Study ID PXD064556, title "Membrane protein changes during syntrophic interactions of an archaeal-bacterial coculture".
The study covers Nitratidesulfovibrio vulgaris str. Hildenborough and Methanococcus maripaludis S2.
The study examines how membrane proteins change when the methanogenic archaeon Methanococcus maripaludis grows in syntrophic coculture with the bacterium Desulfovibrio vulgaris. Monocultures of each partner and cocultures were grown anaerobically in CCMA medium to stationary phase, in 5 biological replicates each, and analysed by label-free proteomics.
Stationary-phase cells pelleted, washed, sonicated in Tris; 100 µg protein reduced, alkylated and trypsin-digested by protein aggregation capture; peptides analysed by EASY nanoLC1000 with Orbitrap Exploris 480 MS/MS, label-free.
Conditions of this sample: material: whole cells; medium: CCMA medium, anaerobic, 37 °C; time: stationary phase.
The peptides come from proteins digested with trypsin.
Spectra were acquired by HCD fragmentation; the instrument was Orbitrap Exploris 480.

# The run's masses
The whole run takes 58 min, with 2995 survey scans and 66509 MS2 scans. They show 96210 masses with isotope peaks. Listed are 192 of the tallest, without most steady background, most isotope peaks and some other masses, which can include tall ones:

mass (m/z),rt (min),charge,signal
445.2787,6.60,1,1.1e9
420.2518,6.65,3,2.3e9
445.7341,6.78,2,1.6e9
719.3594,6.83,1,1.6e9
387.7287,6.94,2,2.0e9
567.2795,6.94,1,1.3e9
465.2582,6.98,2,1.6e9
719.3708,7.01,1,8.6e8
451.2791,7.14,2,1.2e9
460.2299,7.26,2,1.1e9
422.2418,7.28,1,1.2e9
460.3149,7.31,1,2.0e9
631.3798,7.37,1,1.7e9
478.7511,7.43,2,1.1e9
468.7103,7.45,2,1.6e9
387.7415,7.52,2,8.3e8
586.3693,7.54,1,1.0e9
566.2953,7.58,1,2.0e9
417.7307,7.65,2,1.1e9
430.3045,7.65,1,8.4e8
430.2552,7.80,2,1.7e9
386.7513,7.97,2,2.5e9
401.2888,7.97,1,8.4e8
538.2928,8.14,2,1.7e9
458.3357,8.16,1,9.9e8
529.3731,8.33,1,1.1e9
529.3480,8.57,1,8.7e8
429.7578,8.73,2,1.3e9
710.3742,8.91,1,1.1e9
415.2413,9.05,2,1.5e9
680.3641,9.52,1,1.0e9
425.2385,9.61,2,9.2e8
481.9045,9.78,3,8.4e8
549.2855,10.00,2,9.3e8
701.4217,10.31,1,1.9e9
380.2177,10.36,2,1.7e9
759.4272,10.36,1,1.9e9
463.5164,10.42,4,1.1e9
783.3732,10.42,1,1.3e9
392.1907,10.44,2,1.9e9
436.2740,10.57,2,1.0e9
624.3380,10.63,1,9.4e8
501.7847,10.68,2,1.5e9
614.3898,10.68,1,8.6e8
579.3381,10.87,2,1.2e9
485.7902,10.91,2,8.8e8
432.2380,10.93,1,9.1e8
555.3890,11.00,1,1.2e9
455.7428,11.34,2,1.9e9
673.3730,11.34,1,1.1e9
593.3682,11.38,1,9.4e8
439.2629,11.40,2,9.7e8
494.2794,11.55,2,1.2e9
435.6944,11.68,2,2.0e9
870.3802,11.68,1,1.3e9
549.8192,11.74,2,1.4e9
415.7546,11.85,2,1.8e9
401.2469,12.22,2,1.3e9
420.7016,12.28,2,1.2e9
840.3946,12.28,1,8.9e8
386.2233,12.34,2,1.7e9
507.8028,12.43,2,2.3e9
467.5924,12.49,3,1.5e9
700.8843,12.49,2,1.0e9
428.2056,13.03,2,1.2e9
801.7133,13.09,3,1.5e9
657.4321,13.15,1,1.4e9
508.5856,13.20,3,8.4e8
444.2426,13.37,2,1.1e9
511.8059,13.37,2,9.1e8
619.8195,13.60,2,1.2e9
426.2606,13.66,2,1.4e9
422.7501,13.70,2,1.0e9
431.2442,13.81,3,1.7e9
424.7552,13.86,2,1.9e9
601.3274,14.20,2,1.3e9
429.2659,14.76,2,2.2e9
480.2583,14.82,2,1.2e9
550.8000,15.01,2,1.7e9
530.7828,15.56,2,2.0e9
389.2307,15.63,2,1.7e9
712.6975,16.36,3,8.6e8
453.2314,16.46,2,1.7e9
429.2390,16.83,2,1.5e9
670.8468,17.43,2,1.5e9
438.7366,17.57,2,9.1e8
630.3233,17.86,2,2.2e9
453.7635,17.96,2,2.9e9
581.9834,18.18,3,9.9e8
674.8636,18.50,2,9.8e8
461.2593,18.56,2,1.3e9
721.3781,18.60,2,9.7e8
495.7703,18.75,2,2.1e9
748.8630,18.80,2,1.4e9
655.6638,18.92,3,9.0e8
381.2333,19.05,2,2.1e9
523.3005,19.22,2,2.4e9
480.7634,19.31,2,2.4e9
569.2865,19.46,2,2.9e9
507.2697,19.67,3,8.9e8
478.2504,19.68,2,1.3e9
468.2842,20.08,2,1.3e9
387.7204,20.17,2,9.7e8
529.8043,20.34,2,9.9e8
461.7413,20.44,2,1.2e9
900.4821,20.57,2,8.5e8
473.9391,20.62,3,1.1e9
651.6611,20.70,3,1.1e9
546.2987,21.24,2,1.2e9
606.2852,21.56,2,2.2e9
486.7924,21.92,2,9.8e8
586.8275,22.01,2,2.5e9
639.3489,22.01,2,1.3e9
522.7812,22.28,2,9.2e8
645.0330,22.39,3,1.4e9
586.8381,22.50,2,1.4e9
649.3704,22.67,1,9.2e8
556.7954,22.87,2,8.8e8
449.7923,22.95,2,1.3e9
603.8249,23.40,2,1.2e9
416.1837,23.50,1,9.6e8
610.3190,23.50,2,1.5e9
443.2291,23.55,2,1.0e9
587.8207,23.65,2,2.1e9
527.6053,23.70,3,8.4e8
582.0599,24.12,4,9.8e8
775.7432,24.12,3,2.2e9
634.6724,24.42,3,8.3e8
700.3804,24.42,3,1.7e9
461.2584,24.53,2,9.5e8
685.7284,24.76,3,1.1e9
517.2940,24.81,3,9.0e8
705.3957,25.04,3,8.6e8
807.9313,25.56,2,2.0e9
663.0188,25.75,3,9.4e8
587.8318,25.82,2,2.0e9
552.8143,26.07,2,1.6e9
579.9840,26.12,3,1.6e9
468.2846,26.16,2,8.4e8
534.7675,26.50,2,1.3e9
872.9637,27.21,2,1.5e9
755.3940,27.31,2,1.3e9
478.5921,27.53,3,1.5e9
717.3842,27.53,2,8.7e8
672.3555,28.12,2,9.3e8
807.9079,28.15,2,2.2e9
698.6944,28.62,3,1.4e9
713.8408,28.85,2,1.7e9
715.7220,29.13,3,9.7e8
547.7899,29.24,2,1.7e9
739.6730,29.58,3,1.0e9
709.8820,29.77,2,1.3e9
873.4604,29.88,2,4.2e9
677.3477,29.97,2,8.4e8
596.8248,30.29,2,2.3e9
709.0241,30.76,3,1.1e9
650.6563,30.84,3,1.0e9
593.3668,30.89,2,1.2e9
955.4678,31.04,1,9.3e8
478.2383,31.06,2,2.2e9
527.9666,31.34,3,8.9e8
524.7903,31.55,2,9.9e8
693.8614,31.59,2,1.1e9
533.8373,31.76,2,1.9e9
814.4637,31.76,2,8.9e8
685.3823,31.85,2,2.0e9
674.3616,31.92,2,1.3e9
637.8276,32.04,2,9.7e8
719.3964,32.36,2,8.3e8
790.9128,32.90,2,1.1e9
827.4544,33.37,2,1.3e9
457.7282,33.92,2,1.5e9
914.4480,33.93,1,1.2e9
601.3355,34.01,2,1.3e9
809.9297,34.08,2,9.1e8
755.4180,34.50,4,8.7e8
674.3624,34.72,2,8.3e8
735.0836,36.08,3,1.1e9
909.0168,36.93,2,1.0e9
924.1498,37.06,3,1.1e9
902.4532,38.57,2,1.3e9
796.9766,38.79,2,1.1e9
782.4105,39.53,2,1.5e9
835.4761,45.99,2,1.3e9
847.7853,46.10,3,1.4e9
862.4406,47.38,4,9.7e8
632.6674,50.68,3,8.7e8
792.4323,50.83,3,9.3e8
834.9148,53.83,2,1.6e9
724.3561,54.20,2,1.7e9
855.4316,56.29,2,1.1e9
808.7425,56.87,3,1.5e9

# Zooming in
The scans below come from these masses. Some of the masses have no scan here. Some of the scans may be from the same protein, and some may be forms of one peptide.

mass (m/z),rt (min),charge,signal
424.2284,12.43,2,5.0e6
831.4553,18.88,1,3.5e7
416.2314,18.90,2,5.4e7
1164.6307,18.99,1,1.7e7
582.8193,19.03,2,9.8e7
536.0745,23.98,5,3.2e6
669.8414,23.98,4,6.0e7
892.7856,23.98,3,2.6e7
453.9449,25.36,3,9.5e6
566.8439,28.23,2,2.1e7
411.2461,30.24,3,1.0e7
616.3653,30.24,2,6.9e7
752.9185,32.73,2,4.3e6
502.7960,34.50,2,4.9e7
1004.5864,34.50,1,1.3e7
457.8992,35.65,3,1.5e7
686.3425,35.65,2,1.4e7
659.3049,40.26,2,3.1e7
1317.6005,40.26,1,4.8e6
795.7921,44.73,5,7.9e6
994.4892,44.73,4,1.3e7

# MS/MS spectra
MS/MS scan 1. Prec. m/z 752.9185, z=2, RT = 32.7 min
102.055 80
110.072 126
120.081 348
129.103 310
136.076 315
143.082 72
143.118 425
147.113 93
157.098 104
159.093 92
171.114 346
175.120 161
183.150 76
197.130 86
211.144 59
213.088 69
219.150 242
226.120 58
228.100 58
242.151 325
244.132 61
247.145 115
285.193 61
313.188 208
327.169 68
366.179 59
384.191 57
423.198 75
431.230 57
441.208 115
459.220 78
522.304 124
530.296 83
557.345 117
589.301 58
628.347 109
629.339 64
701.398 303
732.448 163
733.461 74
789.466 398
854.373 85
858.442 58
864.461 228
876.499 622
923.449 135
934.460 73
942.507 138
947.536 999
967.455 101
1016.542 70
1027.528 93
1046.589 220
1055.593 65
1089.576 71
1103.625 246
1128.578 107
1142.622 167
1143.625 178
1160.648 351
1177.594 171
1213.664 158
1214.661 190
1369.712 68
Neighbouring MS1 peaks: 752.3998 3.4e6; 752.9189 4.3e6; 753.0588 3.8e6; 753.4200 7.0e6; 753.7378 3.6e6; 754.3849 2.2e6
Putative peptide: VGSTGGVASGPISFLR, 0.99
Protein: Vitamin B12-dependent ribonucleotide reductase (DVU_3379, Q725P5, Nitratidesulfovibrio vulgaris)
Matched peaks:
120.08,F immonium
129.10,a(2)
143.12,int VA-28
157.10,b(2)
171.11,int VA
175.12,y(1)
183.15,int PI-28
211.14,int PI
226.12,b(3)-18
244.13,b(3)
327.17,b(4)-18
384.19,b(5)-18
431.23,a(6)
441.21,b(6)-18
459.22,b(6)
522.30,y(4)
732.45,y(6)
789.47,y(7)
876.50,y(8)
947.54,y(9)
1103.63,y(11)
1143.63,y(12)-17
1160.65,y(12)

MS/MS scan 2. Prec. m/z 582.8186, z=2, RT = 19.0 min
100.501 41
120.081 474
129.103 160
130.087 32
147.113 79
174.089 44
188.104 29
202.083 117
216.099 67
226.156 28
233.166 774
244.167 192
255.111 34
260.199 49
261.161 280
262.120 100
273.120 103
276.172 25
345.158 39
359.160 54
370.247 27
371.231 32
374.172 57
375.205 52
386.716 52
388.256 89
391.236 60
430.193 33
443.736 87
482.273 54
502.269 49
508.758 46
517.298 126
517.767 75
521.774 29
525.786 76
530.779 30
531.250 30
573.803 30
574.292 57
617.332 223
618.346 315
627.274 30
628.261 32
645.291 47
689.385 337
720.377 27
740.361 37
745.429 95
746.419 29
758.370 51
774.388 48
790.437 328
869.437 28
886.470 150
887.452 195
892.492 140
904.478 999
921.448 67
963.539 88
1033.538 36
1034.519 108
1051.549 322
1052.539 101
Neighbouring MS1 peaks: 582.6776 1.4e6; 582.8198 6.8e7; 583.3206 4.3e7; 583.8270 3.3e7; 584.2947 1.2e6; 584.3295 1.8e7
Putative peptide: IFNTATEQIK, 0.99
Protein: Vitamin B12-dependent ribonucleotide reductase (DVU_3379, Q725P5, Nitratidesulfovibrio vulgaris)
Matched peaks:
120.08,F immonium
129.10,y(1)-18
130.09,y(1)-17
147.11,y(1)
188.10,int NT-28
216.10,int NT
233.17,a(2)
260.20,y(2)
261.16,b(2)
262.12,int FN
359.16,int TEQ
370.25,y(3)-18
371.23,y(3)-17
375.21,b(3)
386.72,y(7)-18^2+
388.26,y(3)
430.19,int ATEQ
443.74,y(8)-18^2+
517.30,y(4)
517.77,y(9)-17^2+
618.35,y(5)
689.39,y(6)
790.44,y(7)
886.47,y(8)-18
887.45,y(8)-17
904.48,y(8)
1033.54,y(9)-18
1034.52,y(9)-17
1051.55,y(9)
Likely co-fragmented peptide: NSAFKPEFPK [z=2] - b(2) 202.08, y(2) 244.17, b(3) 273.12, y(3) 391.24, y(5) 617.33, y(6) 745.43, y(7) 892.49, b(8) 921.45, y(8) 963.54

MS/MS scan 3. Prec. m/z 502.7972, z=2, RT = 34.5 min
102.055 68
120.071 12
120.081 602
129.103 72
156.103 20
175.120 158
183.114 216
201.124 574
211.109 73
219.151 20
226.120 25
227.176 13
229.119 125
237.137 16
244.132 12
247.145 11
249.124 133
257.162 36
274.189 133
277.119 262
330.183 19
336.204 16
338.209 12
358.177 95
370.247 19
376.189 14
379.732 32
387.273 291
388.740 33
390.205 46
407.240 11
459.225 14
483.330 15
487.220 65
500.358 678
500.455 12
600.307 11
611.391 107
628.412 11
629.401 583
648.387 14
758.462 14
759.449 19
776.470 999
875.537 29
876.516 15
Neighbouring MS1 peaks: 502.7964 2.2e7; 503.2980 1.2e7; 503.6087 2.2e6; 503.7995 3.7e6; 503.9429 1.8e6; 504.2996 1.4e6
Putative peptide: EVFELLVR, 0.99
Protein: Vitamin B12-dependent ribonucleotide reductase (DVU_3379, Q725P5, Nitratidesulfovibrio vulgaris)
Matched peaks:
102.06,a(1)
120.08,F immonium
175.12,y(1)
201.12,a(2)
211.11,b(2)-18
219.15,int VF-28
227.18,int LL
229.12,b(2)
247.15,int VF
249.12,int FE-28
257.16,y(2)-17
274.19,y(2)
277.12,int FE
358.18,b(3)-18
370.25,y(3)-17
376.19,b(3)
379.73,y(6)-18^2+
387.27,y(3)
388.74,y(6)^2+
390.21,int FEL
483.33,y(4)-17
487.22,b(4)-18
500.36,y(4)
600.31,b(5)-18
611.39,y(5)-18
629.40,y(5)
758.46,y(6)-18
759.45,y(6)-17
776.47,y(6)
875.54,y(7)

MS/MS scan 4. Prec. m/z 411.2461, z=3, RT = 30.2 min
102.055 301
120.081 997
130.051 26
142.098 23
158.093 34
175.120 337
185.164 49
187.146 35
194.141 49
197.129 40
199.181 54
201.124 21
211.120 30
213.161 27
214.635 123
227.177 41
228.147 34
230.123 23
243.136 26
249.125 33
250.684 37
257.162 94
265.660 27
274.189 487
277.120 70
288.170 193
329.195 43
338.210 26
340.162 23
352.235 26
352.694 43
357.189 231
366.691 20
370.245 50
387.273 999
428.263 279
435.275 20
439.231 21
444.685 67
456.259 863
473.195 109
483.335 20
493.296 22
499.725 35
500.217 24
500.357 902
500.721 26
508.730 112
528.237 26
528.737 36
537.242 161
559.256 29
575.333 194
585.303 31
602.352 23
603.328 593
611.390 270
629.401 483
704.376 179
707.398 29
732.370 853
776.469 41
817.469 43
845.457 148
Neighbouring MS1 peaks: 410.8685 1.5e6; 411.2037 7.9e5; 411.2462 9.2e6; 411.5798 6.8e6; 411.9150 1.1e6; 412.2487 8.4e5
Compared with scan 3, this peptide measures about 227.14 Da heavier. The peaks in common include that scan's y(1), y(2), y(3), y(4), y(5) and y(6). Moved by the same mass: scan 3's b(2) to 456.26 (b(4) here), b(3) to 603.33 (b(5) here).
Putative peptide: AREVFELLVR, 0.99
Protein: Vitamin B12-dependent ribonucleotide reductase (DVU_3379, Q725P5, Nitratidesulfovibrio vulgaris)
Matched peaks:
102.06,E immonium
120.08,F immonium
158.09,y(1)-17
175.12,y(1)
185.16,int LV-28
194.14,y(3)^2+
199.18,int LL-28
211.12,b(2)-17
213.16,int LV
227.18,int LL
228.15,b(2)
243.14,int EL
249.13,int FE-28
250.68,y(4)^2+
257.16,y(2)-17
274.19,y(2)
277.12,int FE
329.20,a(3)
340.16,b(3)-17
357.19,b(3)
366.69,b(6)^2+
370.25,y(3)-17
387.27,y(3)
428.26,a(4)
439.23,b(4)-17
456.26,b(4)
483.34,y(4)-17
500.36,y(4)
575.33,a(5)
603.33,b(5)
611.39,y(5)-18
629.40,y(5)
704.38,a(6)
732.37,b(6)
776.47,y(6)
845.46,b(7)

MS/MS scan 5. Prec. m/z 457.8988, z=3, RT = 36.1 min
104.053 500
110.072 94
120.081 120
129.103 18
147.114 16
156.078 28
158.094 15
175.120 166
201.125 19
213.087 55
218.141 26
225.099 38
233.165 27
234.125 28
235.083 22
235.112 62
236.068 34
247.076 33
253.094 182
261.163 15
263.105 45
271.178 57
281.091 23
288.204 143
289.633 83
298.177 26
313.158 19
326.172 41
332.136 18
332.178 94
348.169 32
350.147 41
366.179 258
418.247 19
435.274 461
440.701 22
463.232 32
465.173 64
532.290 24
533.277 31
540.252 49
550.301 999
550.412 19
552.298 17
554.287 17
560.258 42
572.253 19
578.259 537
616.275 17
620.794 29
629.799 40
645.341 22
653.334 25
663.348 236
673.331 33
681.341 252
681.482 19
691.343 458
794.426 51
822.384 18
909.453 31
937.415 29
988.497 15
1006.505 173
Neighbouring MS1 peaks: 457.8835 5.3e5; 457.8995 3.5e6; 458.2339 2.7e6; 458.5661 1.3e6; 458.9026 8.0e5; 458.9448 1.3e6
Putative peptide: IDHPDIMDFIR, 0.99
Protein: Vitamin B12-dependent ribonucleotide reductase (DVU_3379, Q725P5, Nitratidesulfovibrio vulgaris)
Matched peaks:
104.05,M immonium
110.07,H immonium
120.08,F immonium
158.09,y(1)-17
175.12,y(1)
201.13,a(2)
213.09,int PD
218.14,y(3)^2+
225.10,int DH-28
233.17,int FI-28
247.08,int MD
253.09,int DH
261.16,int FI
263.11,int DF
271.18,y(2)-17
288.20,y(2)
289.63,b(5)^2+
326.17,int PDI
348.17,b(3)-18
350.15,int DHP
366.18,b(3)
418.25,y(3)-17
435.27,y(3)
463.23,b(4)
465.17,int DHPD
532.29,y(4)-18
533.28,y(4)-17
550.30,y(4)
578.26,b(5)
620.79,y(10)-18^2+
629.80,y(10)^2+
663.35,a(6)
673.33,b(6)-18
681.34,y(5)
691.34,b(6)
794.43,y(6)
822.38,b(7)
909.45,y(7)
937.42,b(8)
988.50,y(8)-18
1006.51,y(8)

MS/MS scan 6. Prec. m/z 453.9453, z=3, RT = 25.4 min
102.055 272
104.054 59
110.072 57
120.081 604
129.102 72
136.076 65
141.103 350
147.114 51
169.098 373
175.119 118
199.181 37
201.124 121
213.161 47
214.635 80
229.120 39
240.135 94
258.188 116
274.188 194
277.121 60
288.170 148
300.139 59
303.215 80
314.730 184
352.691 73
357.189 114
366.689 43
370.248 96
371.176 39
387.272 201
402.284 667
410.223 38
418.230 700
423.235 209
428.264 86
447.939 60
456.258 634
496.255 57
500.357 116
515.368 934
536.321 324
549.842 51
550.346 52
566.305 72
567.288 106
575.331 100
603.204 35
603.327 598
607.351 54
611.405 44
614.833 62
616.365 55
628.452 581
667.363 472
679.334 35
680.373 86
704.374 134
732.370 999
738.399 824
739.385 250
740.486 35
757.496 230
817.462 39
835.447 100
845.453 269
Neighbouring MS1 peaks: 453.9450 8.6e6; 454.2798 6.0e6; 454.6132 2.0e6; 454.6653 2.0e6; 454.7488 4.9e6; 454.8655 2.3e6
Relative to scan 4, the neutral mass is about 128.10 Da heavier. Shared peaks include that scan's b(3), b(4), b(5), b(6), b(6)^2+ and b(7). Shifted by that mass, divided by the ion's charge: that scan's y(1) to 303.22 (y(2) here), y(2) to 402.28 (y(3) here), y(3) to 515.37 (y(4) here), y(3)^2+ to 258.19 (y(4)^2+ here), y(4) to 628.45 (y(5) here).
Putative peptide: AREVFELLVRK, 0.99
Protein: Vitamin B12-dependent ribonucleotide reductase (DVU_3379, Q725P5, Nitratidesulfovibrio vulgaris)
Matched peaks:
102.06,E immonium
120.08,F immonium
129.10,y(1)-18
147.11,y(1)
201.12,int EV-28
213.16,int LV
229.12,int EV
258.19,y(4)^2+
277.12,int FE
303.22,y(2)
314.73,y(5)^2+
357.19,b(3)
366.69,b(6)^2+
370.25,y(6)-18^2+
402.28,y(3)
423.24,b(7)^2+
428.26,a(4)
447.94,parent-18^3+
456.26,b(4)
515.37,y(4)
575.33,a(5)
603.33,b(5)
628.45,y(5)
704.37,a(6)
732.37,b(6)
757.50,y(6)
817.46,a(7)
845.45,b(7)
Likely co-fragmented peptide: APAMLFTR [z=2] - b(2) 169.10, y(1) 175.12, b(3) 240.14, b(4) 371.18, y(4) 536.32, y(5) 667.36, y(6) 738.40, y(7) 835.45

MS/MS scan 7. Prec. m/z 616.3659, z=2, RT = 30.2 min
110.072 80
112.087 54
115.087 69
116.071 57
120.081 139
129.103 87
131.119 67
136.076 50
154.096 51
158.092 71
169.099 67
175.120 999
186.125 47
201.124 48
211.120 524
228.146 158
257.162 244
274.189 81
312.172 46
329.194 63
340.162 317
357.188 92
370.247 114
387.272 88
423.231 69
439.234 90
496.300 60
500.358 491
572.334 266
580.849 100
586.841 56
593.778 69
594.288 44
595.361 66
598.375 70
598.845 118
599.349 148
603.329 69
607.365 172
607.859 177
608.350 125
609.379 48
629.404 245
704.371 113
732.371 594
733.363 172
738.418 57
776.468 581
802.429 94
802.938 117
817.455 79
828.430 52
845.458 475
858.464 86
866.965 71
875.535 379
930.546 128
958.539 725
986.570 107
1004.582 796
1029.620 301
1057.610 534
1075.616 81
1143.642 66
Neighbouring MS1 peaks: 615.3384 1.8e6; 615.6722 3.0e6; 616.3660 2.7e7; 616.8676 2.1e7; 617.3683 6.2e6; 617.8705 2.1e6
The same neutral mass as scan 4, in a different charge state and at about the same time. The peaks in common include scan 4's b(6), b(7), y(1), y(2), y(3), y(4), y(5) and y(6).
Putative peptide: AREVFELLVR, 0.99
Protein: Vitamin B12-dependent ribonucleotide reductase (DVU_3379, Q725P5, Nitratidesulfovibrio vulgaris)
Matched peaks:
112.09,R-17 immonium
120.08,F immonium
158.09,y(1)-17
175.12,y(1)
211.12,b(2)-17
228.15,b(2)
257.16,y(2)-17
274.19,y(2)
329.19,a(3)
340.16,b(3)-17
357.19,b(3)
370.25,y(3)-17
387.27,y(3)
423.23,b(7)^2+
439.23,b(4)-17
500.36,y(4)
572.33,y(9)-17^2+
580.85,y(9)^2+
603.33,b(5)
607.37,parent-18^2+
607.86,parent-17^2+
629.40,y(5)
704.37,a(6)
732.37,b(6)
776.47,y(6)
817.46,a(7)
828.43,b(7)-17
845.46,b(7)
875.54,y(7)
930.55,a(8)
958.54,b(8)
986.57,y(8)-18
1004.58,y(8)
1029.62,a(9)
1057.61,b(9)
1143.64,y(9)-17

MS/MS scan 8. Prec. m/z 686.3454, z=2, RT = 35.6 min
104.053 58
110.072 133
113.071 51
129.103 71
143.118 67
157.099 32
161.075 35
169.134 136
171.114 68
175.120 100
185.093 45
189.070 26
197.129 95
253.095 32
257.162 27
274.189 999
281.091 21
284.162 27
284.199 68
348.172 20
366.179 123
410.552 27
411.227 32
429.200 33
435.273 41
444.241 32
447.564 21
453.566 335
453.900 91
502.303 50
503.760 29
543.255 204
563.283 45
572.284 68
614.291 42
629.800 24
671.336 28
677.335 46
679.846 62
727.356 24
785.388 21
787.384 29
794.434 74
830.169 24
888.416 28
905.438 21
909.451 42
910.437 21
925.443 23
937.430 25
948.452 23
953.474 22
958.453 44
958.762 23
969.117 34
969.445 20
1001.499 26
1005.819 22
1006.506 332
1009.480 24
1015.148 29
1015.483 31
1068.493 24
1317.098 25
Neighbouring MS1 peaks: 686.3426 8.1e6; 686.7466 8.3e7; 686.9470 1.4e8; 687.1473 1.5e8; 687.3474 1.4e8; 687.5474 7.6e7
Same neutral mass as scan 5, at another charge and at about the same time. Shared peaks include that scan's b(3), y(1), y(3), y(7), y(8) and y(10)^2+.
Putative peptide: IDHPDIMDFIR, 0.99
Protein: Vitamin B12-dependent ribonucleotide reductase (DVU_3379, Q725P5, Nitratidesulfovibrio vulgaris)
Matched peaks:
104.05,M immonium
110.07,H immonium
175.12,y(1)
348.17,b(3)-18
366.18,b(3)
435.27,y(3)
503.76,y(8)^2+
563.28,y(9)-18^2+
572.28,y(9)^2+
629.80,y(10)^2+
677.34,parent-18^2+
909.45,y(7)
1006.51,y(8)

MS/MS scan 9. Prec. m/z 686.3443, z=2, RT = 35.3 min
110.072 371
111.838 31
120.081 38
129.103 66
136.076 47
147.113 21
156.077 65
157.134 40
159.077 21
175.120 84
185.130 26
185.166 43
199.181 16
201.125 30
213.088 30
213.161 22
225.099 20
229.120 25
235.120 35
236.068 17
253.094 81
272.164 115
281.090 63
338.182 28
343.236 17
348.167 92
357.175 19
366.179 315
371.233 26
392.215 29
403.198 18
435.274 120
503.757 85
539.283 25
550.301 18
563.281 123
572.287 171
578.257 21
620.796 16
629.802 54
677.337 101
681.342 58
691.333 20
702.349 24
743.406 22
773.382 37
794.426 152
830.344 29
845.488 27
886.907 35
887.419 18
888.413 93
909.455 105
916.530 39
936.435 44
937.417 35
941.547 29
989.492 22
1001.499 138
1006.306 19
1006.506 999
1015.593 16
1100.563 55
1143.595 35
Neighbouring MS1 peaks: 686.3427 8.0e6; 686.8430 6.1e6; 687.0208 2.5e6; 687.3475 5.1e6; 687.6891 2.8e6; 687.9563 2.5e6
The same neutral mass as scan 5, at another charge. Shared peaks include that scan's y(1), y(3), y(4), y(5), y(6), y(7), y(8) and y(10)^2+.
Putative peptide: IDHPDIMDFIR, 0.99
Protein: Vitamin B12-dependent ribonucleotide reductase (DVU_3379, Q725P5, Nitratidesulfovibrio vulgaris)
Matched peaks:
110.07,H immonium
120.08,F immonium
175.12,y(1)
201.13,a(2)
213.09,int PD
225.10,int DH-28
229.12,b(2)
235.12,int HP
253.09,int DH
338.18,a(3)
348.17,b(3)-18
366.18,b(3)
435.27,y(3)
503.76,y(8)^2+
550.30,y(4)
563.28,y(9)-18^2+
572.29,y(9)^2+
578.26,b(5)
620.80,y(10)-18^2+
629.80,y(10)^2+
677.34,parent-18^2+
681.34,y(5)
794.43,y(6)
909.46,y(7)
937.42,b(8)
1006.51,y(8)
Likely co-fragmented peptide: TGLVLDAYFSGTK [z=2] - y(1) 147.11, b(2) 159.08, b(4) 371.23, y(4) 392.22, y(5) 539.28, y(6) 702.35, y(7) 773.38, y(8) 888.41, y(9) 1001.50, y(10) 1100.56

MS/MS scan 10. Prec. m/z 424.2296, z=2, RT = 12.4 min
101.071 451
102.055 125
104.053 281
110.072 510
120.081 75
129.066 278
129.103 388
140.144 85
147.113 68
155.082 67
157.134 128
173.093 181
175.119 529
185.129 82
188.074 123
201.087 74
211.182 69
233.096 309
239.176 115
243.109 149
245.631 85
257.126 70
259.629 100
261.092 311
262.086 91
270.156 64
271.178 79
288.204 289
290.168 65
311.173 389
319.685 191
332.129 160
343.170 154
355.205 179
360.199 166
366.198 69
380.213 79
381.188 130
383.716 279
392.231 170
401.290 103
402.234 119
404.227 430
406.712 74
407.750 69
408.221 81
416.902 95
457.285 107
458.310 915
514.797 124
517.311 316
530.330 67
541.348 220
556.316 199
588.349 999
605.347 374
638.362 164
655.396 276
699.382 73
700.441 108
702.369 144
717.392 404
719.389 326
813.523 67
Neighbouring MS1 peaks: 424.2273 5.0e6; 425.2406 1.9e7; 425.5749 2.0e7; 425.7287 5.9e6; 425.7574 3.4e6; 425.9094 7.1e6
Putative peptide: GANM[Oxidation]GILR, 0.99
Protein: Vitamin B12-dependent ribonucleotide reductase (DVU_3379, Q725P5, Nitratidesulfovibrio vulgaris)
Matched peaks:
101.07,a(2)
104.05,M immonium
129.07,b(2)
175.12,y(1)
243.11,b(3)
271.18,y(2)-17
288.20,y(2)
360.20,y(6)^2+
392.23,parent-64^2+
401.29,y(3)
458.31,y(4)
541.35,y(5)-64
605.35,y(5)
702.37,y(6)-17
719.39,y(6)

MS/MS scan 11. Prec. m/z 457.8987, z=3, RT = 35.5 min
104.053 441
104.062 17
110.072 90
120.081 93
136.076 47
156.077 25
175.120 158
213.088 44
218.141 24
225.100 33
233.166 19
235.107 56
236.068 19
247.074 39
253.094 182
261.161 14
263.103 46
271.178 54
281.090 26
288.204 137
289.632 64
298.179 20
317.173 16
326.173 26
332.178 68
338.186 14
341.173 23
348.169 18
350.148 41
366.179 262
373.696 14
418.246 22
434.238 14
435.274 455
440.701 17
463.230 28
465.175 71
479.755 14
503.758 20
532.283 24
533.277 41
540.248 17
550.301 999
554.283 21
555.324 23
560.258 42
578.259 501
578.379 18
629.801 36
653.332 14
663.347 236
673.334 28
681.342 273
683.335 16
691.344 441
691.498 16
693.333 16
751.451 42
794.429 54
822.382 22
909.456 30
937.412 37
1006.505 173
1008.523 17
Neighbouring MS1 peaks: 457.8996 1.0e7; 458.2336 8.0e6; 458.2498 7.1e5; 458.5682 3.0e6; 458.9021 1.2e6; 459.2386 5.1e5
Same neutral mass as scan 9, at another charge and at about the same time. The peaks in common include scan 9's y(3), y(4), y(5), y(6), y(7), y(8), y(8)^2+ and y(10)^2+.
Putative peptide: IDHPDIMDFIR, 0.99
Protein: Vitamin B12-dependent ribonucleotide reductase (DVU_3379, Q725P5, Nitratidesulfovibrio vulgaris)
Matched peaks:
104.05,M immonium
110.07,H immonium
120.08,F immonium
175.12,y(1)
213.09,int PD
218.14,y(3)^2+
225.10,int DH-28
233.17,int FI-28
235.11,int DF-28
247.07,int MD
253.09,int DH
261.16,int FI
263.10,int DF
271.18,y(2)-17
288.20,y(2)
289.63,b(5)^2+
326.17,int PDI
338.19,a(3)
341.17,y(5)^2+
348.17,b(3)-18
350.15,int DHP
366.18,b(3)
418.25,y(3)-17
435.27,y(3)
463.23,b(4)
465.18,int DHPD
503.76,y(8)^2+
533.28,y(4)-17
550.30,y(4)
578.26,b(5)
629.80,y(10)^2+
663.35,a(6)
673.33,b(6)-18
681.34,y(5)
691.34,b(6)
794.43,y(6)
822.38,b(7)
909.46,y(7)
937.41,b(8)
1006.51,y(8)

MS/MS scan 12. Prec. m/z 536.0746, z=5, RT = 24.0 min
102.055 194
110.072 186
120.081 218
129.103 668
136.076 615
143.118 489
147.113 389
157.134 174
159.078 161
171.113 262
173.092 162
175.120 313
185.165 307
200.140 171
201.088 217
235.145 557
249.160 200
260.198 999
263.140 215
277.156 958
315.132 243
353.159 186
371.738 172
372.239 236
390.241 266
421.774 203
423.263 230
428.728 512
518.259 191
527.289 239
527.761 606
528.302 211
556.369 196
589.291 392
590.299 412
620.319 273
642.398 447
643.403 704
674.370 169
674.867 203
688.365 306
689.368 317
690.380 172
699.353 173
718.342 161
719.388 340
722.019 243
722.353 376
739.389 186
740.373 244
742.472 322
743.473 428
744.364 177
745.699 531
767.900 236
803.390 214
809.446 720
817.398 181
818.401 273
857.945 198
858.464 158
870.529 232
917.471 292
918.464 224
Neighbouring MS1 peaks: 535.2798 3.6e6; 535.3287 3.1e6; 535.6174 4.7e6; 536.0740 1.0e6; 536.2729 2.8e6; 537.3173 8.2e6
Putative peptide: VASAIAAEETKYEASTWKHEDLAR, 0.90
Protein: Vitamin B12-dependent ribonucleotide reductase (DVU_3379, Q725P5, Nitratidesulfovibrio vulgaris)
Matched peaks:
102.06,E immonium
110.07,H immonium
136.08,Y immonium
143.12,a(2)
171.11,b(2)
175.12,y(1)
527.29,b(11)-18^2+
722.02,y(18)^3+
722.35,y(18)^3+ isotope
740.37,y(6)
745.70,y(19)^3+
803.39,y(13)^2+

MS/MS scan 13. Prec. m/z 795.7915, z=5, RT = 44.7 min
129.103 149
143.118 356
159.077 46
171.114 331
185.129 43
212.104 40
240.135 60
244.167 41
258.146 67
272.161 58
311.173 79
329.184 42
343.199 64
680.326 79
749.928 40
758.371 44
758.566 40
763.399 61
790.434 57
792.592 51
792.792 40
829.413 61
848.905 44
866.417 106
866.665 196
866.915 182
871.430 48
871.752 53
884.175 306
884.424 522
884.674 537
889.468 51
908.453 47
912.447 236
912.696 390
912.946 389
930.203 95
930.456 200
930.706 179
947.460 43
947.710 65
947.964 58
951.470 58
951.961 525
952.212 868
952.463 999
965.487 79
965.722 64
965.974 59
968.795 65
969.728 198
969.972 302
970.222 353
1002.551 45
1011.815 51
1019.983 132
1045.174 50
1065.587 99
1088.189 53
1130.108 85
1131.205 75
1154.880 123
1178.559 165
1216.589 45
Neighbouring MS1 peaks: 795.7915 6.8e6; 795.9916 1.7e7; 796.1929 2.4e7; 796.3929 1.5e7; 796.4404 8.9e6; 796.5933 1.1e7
Compared with scan 12, the neutral mass is about 1298.58 Da heavier. Recurring here: that scan's b(2). Moved by the same mass, divided by the ion's charge: that scan's y(18)^3+ to 1154.88 (y(28)^3+ here), y(19)^3+ to 1178.56 (y(29)^3+ here).
Putative peptide: VASAIAAEETKYEASTWKHEDLAREFYDLMTGWR, 0.90
Protein: Vitamin B12-dependent ribonucleotide reductase (DVU_3379, Q725P5, Nitratidesulfovibrio vulgaris)
Matched peaks:
143.12,a(2)
171.11,b(2)
240.14,b(3)-18
258.15,b(3)
311.17,b(4)-18
329.18,b(4)
680.33,y(16)^3+
763.40,y(6)
829.41,y(13)^2+
871.43,y(21)^3+
968.80,y(23)^3+
1019.98,y(16)^2+
1045.17,y(25)^3+
1088.19,y(26)^3+
1131.21,y(27)^3+
1154.88,y(28)^3+
1178.56,y(29)^3+

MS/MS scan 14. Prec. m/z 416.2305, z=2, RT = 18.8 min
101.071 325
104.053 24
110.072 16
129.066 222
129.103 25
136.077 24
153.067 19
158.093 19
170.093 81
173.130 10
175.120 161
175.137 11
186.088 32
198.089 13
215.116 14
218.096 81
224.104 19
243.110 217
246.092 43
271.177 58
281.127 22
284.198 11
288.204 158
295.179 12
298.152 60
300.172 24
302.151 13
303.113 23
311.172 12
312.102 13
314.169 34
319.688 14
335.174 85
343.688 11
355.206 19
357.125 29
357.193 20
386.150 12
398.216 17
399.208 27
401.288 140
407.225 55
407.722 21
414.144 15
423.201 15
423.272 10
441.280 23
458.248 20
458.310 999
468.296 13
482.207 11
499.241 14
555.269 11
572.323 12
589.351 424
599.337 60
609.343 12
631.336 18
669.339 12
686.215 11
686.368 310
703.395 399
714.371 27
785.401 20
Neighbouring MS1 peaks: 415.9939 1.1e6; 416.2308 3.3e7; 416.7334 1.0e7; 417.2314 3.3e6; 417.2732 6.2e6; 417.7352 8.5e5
Relative to scan 10, the neutral mass is about 16.00 Da lighter. Recurring here: that scan's b(2), b(3), y(1), y(2), y(3) and y(4). Moved by the same mass: scan 10's y(5) to 589.35, y(6) to 703.40.
Putative peptide: GANMGILR, 0.99
Protein: Vitamin B12-dependent ribonucleotide reductase (DVU_3379, Q725P5, Nitratidesulfovibrio vulgaris)
Matched peaks:
101.07,a(2)
104.05,M immonium
129.07,b(2)
158.09,y(1)-17
175.12,y(1)
186.09,int AN
215.12,a(3)
218.10,int NM-28
243.11,b(3)
246.09,int NM
271.18,y(2)-17
284.20,int GIL
288.20,y(2)
295.18,y(5)^2+
303.11,int NMG
343.69,y(6)-17^2+
357.13,b(4)-17
401.29,y(3)
407.23,parent-18^2+
407.72,parent-17^2+
414.14,b(5)-17
441.28,y(4)-17
458.31,y(4)
572.32,y(5)-17
589.35,y(5)
686.37,y(6)-17
703.40,y(6)

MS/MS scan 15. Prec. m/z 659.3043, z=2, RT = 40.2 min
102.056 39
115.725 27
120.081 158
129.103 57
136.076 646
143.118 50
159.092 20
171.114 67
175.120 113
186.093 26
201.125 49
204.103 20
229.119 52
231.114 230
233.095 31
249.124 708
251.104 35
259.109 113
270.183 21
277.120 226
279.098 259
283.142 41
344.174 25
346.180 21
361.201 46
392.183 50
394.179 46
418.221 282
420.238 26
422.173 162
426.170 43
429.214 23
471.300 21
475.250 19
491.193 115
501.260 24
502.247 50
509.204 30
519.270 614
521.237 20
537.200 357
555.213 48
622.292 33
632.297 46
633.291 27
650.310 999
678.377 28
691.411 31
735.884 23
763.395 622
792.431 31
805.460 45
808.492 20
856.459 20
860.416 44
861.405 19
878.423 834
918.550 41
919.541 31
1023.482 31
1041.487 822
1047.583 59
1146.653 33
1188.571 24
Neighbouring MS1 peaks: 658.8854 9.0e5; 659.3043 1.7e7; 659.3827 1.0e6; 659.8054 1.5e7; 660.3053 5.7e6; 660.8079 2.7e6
Putative peptide: EFYDLMTGWR, 0.99
Protein: Vitamin B12-dependent ribonucleotide reductase (DVU_3379, Q725P5, Nitratidesulfovibrio vulgaris)
Matched peaks:
102.06,a(1)
120.08,F immonium
136.08,Y immonium
159.09,W immonium
175.12,y(1)
201.13,int DL-28
229.12,int DL
233.10,int MT
249.12,a(2)
251.10,int YD-28
259.11,b(2)-18
277.12,b(2)
279.10,int YD
344.17,y(2)-17
346.18,int LMT
361.20,y(2)
392.18,int YDL
418.22,y(3)
422.17,b(3)-18
426.17,int FYD
501.26,y(4)-18
502.25,y(4)-17
519.27,y(4)
537.20,b(4)-18
555.21,b(4)
632.30,y(5)-18
650.31,y(5)
763.40,y(6)
860.42,y(7)-18
878.42,y(7)
1023.48,y(8)-18
1041.49,y(8)

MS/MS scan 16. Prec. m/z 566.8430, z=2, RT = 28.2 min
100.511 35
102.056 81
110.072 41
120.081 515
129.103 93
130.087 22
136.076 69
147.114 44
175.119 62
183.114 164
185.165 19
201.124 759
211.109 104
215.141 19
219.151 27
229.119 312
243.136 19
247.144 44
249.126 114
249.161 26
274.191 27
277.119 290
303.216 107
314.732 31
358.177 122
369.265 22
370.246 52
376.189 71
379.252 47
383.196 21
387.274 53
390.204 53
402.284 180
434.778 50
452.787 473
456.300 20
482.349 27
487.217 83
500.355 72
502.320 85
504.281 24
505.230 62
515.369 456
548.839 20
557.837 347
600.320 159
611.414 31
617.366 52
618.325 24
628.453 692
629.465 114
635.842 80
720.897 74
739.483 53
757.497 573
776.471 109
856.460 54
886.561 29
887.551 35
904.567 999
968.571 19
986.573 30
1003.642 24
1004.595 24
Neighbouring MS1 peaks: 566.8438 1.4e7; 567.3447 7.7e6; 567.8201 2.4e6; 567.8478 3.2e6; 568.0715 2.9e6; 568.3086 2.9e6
Against scan 3, the neutral mass is about 128.09 Da heavier. Shared peaks include that scan's b(2) and b(3). Shifted by that mass: that scan's y(1) to 303.22 (y(2) here), y(2) to 402.28 (y(3) here), y(3) to 515.37 (y(4) here), y(4) to 628.45 (y(5) here), y(5) to 757.50 (y(6) here).
Putative peptide: EVFELLVRK, 0.99
Protein: Vitamin B12-dependent ribonucleotide reductase (DVU_3379, Q725P5, Nitratidesulfovibrio vulgaris)
Matched peaks:
102.06,a(1)
120.08,F immonium
129.10,y(1)-18
130.09,y(1)-17
147.11,y(1)
201.12,a(2)
211.11,b(2)-18
215.14,int EL-28
219.15,int VF-28
229.12,b(2)
243.14,int EL
247.14,int VF
249.13,int FE-28
277.12,int FE
303.22,y(2)
314.73,y(5)^2+
358.18,b(3)-18
369.27,int LVR
370.25,y(6)-18^2+
376.19,b(3)
379.25,y(6)^2+
390.20,int FEL
402.28,y(3)
452.79,y(7)^2+
482.35,int LLVR
487.22,b(4)-18
502.32,y(8)^2+
505.23,b(4)
515.37,y(4)
557.84,parent-18^2+
628.45,y(5)
739.48,y(6)-18
757.50,y(6)
886.56,y(7)-18
904.57,y(7)
986.57,b(8)
1003.64,y(8)

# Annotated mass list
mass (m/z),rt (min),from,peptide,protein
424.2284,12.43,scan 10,GANM[Oxidation]GILR,Vitamin B12-dependent ribonucleotide reductase (Q725P5)
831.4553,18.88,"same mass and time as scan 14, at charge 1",GANMGILR,Vitamin B12-dependent ribonucleotide reductase (Q725P5)
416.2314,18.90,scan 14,GANMGILR,Vitamin B12-dependent ribonucleotide reductase (Q725P5)
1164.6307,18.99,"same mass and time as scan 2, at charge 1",IFNTATEQIK,Vitamin B12-dependent ribonucleotide reductase (Q725P5)
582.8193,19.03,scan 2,IFNTATEQIK,Vitamin B12-dependent ribonucleotide reductase (Q725P5)
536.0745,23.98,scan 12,VASAIAAEETKYEASTWKHEDLAR,Vitamin B12-dependent ribonucleotide reductase (Q725P5)
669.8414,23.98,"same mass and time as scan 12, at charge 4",VASAIAAEETKYEASTWKHEDLAR,Vitamin B12-dependent ribonucleotide reductase (Q725P5)
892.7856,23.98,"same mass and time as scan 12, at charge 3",VASAIAAEETKYEASTWKHEDLAR,Vitamin B12-dependent ribonucleotide reductase (Q725P5)
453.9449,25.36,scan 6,AREVFELLVRK,Vitamin B12-dependent ribonucleotide reductase (Q725P5)
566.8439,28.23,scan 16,EVFELLVRK,Vitamin B12-dependent ribonucleotide reductase (Q725P5)
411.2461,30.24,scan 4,AREVFELLVR,Vitamin B12-dependent ribonucleotide reductase (Q725P5)
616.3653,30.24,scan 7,AREVFELLVR,Vitamin B12-dependent ribonucleotide reductase (Q725P5)
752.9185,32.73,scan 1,VGSTGGVASGPISFLR,Vitamin B12-dependent ribonucleotide reductase (Q725P5)
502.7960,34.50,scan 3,EVFELLVR,Vitamin B12-dependent ribonucleotide reductase (Q725P5)
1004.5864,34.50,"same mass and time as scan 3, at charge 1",EVFELLVR,Vitamin B12-dependent ribonucleotide reductase (Q725P5)
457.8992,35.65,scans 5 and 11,IDHPDIMDFIR,Vitamin B12-dependent ribonucleotide reductase (Q725P5)
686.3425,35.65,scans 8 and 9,IDHPDIMDFIR,Vitamin B12-dependent ribonucleotide reductase (Q725P5)
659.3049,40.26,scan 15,EFYDLMTGWR,Vitamin B12-dependent ribonucleotide reductase (Q725P5)
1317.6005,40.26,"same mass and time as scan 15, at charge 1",EFYDLMTGWR,Vitamin B12-dependent ribonucleotide reductase (Q725P5)
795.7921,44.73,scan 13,VASAIAAEETKYEASTWKHEDLAREFYDLMTGWR,Vitamin B12-dependent ribonucleotide reductase (Q725P5)
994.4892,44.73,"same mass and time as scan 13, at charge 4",VASAIAAEETKYEASTWKHEDLAREFYDLMTGWR,Vitamin B12-dependent ribonucleotide reductase (Q725P5)

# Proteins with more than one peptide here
- Scans 1, 2, 3, 4, 5, 6, 7, 8, 9, 10, 11, 12, 13, 14, 15 and 16: 11 peptides of Vitamin B12-dependent ribonucleotide reductase (DVU_3379, Q725P5, Nitratidesulfovibrio vulgaris). These scans cover residues 72-105, 169-194, 201-219 and 266-276 of its 777 residues.